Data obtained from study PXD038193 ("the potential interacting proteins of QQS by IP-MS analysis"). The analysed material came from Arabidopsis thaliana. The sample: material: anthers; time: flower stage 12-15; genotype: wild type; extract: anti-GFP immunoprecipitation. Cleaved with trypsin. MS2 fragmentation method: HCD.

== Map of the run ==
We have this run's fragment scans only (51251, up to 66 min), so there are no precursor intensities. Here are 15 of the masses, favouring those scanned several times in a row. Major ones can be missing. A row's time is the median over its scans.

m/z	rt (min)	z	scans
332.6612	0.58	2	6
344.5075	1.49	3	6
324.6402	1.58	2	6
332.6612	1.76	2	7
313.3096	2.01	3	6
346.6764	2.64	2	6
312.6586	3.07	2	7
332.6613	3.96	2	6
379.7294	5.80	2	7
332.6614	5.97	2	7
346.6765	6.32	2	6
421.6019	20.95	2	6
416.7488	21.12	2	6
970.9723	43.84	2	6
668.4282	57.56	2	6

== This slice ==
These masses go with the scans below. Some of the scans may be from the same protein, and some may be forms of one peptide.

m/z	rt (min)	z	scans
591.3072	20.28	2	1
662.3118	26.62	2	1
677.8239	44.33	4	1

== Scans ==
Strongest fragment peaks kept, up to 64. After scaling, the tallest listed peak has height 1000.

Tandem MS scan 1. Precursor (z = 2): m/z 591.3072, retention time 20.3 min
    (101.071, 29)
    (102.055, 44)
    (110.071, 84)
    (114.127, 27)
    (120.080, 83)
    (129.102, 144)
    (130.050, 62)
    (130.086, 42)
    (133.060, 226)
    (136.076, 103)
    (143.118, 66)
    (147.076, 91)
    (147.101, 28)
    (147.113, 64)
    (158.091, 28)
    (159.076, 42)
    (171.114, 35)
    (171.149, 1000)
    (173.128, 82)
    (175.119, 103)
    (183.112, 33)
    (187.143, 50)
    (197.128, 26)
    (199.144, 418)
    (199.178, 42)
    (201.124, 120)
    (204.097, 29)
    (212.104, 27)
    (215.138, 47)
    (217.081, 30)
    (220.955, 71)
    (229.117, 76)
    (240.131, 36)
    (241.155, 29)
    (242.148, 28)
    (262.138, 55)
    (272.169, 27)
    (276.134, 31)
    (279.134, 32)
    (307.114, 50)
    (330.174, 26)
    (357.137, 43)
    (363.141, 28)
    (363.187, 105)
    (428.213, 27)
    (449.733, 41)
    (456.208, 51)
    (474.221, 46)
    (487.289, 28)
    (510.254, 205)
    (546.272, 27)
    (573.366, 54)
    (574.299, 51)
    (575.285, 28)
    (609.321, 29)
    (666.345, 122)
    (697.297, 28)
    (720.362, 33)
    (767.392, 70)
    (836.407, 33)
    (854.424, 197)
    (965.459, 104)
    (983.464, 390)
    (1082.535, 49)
Peaks accounted for: 102.055 -> Imm-E, 120.080 -> Imm-F, 129.102 -> y1-18, 130.086 -> y1-17, 147.113 -> y1, 159.076 -> int(TG), 171.149 -> a2, 199.144 -> b2, 201.124 -> int(VE-28), 217.081 -> int(ES), 229.117 -> int(VE), 262.138 -> y2, 363.187 -> y3, 510.254 -> y4, 609.321 -> y5, 666.345 -> y6, 767.392 -> y7, 836.407 -> y8-18, 854.424 -> y8, 965.459 -> y9-18, 983.464 -> y9, 1082.535 -> y10
Best candidate: VVESTGVFTDK
Confidence in the match: 0.99

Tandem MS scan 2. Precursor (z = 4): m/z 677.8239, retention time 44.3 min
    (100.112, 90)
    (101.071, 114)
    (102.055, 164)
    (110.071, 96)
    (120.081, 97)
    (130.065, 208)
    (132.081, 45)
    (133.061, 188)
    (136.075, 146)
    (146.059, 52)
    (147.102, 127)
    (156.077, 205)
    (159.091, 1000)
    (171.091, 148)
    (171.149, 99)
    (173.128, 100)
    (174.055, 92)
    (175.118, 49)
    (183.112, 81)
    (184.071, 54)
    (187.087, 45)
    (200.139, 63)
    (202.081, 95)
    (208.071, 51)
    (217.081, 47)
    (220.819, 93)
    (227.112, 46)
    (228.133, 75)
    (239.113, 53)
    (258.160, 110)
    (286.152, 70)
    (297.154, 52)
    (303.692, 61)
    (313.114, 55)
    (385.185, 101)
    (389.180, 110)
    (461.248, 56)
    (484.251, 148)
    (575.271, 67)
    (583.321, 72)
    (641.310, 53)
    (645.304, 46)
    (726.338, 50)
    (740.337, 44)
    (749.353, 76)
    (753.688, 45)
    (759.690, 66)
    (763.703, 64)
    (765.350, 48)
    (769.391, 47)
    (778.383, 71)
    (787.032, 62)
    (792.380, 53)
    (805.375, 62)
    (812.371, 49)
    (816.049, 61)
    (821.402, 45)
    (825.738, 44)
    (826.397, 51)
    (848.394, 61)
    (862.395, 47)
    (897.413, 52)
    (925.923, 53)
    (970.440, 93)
Peaks accounted for: none
Best candidate: none found

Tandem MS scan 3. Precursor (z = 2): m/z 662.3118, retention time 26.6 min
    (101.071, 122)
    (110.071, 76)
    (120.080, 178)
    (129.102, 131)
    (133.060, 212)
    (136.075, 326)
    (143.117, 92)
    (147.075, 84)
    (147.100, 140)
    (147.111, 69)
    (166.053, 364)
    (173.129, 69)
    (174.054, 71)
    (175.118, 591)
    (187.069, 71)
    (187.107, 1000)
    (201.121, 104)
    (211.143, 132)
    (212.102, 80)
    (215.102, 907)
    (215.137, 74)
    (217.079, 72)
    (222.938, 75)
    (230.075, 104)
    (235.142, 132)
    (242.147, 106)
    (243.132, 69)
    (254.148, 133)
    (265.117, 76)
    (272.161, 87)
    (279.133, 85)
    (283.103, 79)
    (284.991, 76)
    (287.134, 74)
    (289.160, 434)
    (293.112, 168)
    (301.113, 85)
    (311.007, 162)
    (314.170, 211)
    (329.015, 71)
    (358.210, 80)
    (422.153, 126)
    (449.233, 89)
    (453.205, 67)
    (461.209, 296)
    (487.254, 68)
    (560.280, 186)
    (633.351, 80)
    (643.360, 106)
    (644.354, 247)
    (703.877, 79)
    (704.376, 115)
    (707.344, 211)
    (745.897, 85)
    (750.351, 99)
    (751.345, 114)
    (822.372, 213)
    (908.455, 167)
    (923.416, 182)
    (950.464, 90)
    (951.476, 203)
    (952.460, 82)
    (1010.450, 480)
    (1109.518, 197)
Peaks accounted for: 120.080 -> Imm-F, 175.118 -> y1, 187.107 -> a2, 215.102 -> b2, 217.079 -> int(TD), 230.075 -> int(DN), 289.160 -> y2, 314.170 -> b3, 453.205 -> y8-18^2+, 461.209 -> y4, 560.280 -> y5, 707.344 -> y6, 822.372 -> y7, 923.416 -> y8, 1010.450 -> y9, 1109.518 -> y10
Best candidate: DVVSTDFVGDNR
Confidence in the match: 0.99

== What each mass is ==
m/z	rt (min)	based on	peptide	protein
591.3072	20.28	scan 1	VVESTGVFTDK	GAPC1 (or a close relative)
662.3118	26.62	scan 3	DVVSTDFVGDNR	GAPC1 (or a close relative)
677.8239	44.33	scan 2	unassigned	-

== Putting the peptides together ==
- Scans 1 and 3: 2 peptides of Glyceraldehyde-3-phosphate dehydrogenase GAPC1, cytosolic (GAPC1, P25858). These scans cover residues 99-109 and 284-295 of its 338 residues. Each could also come from a close relative.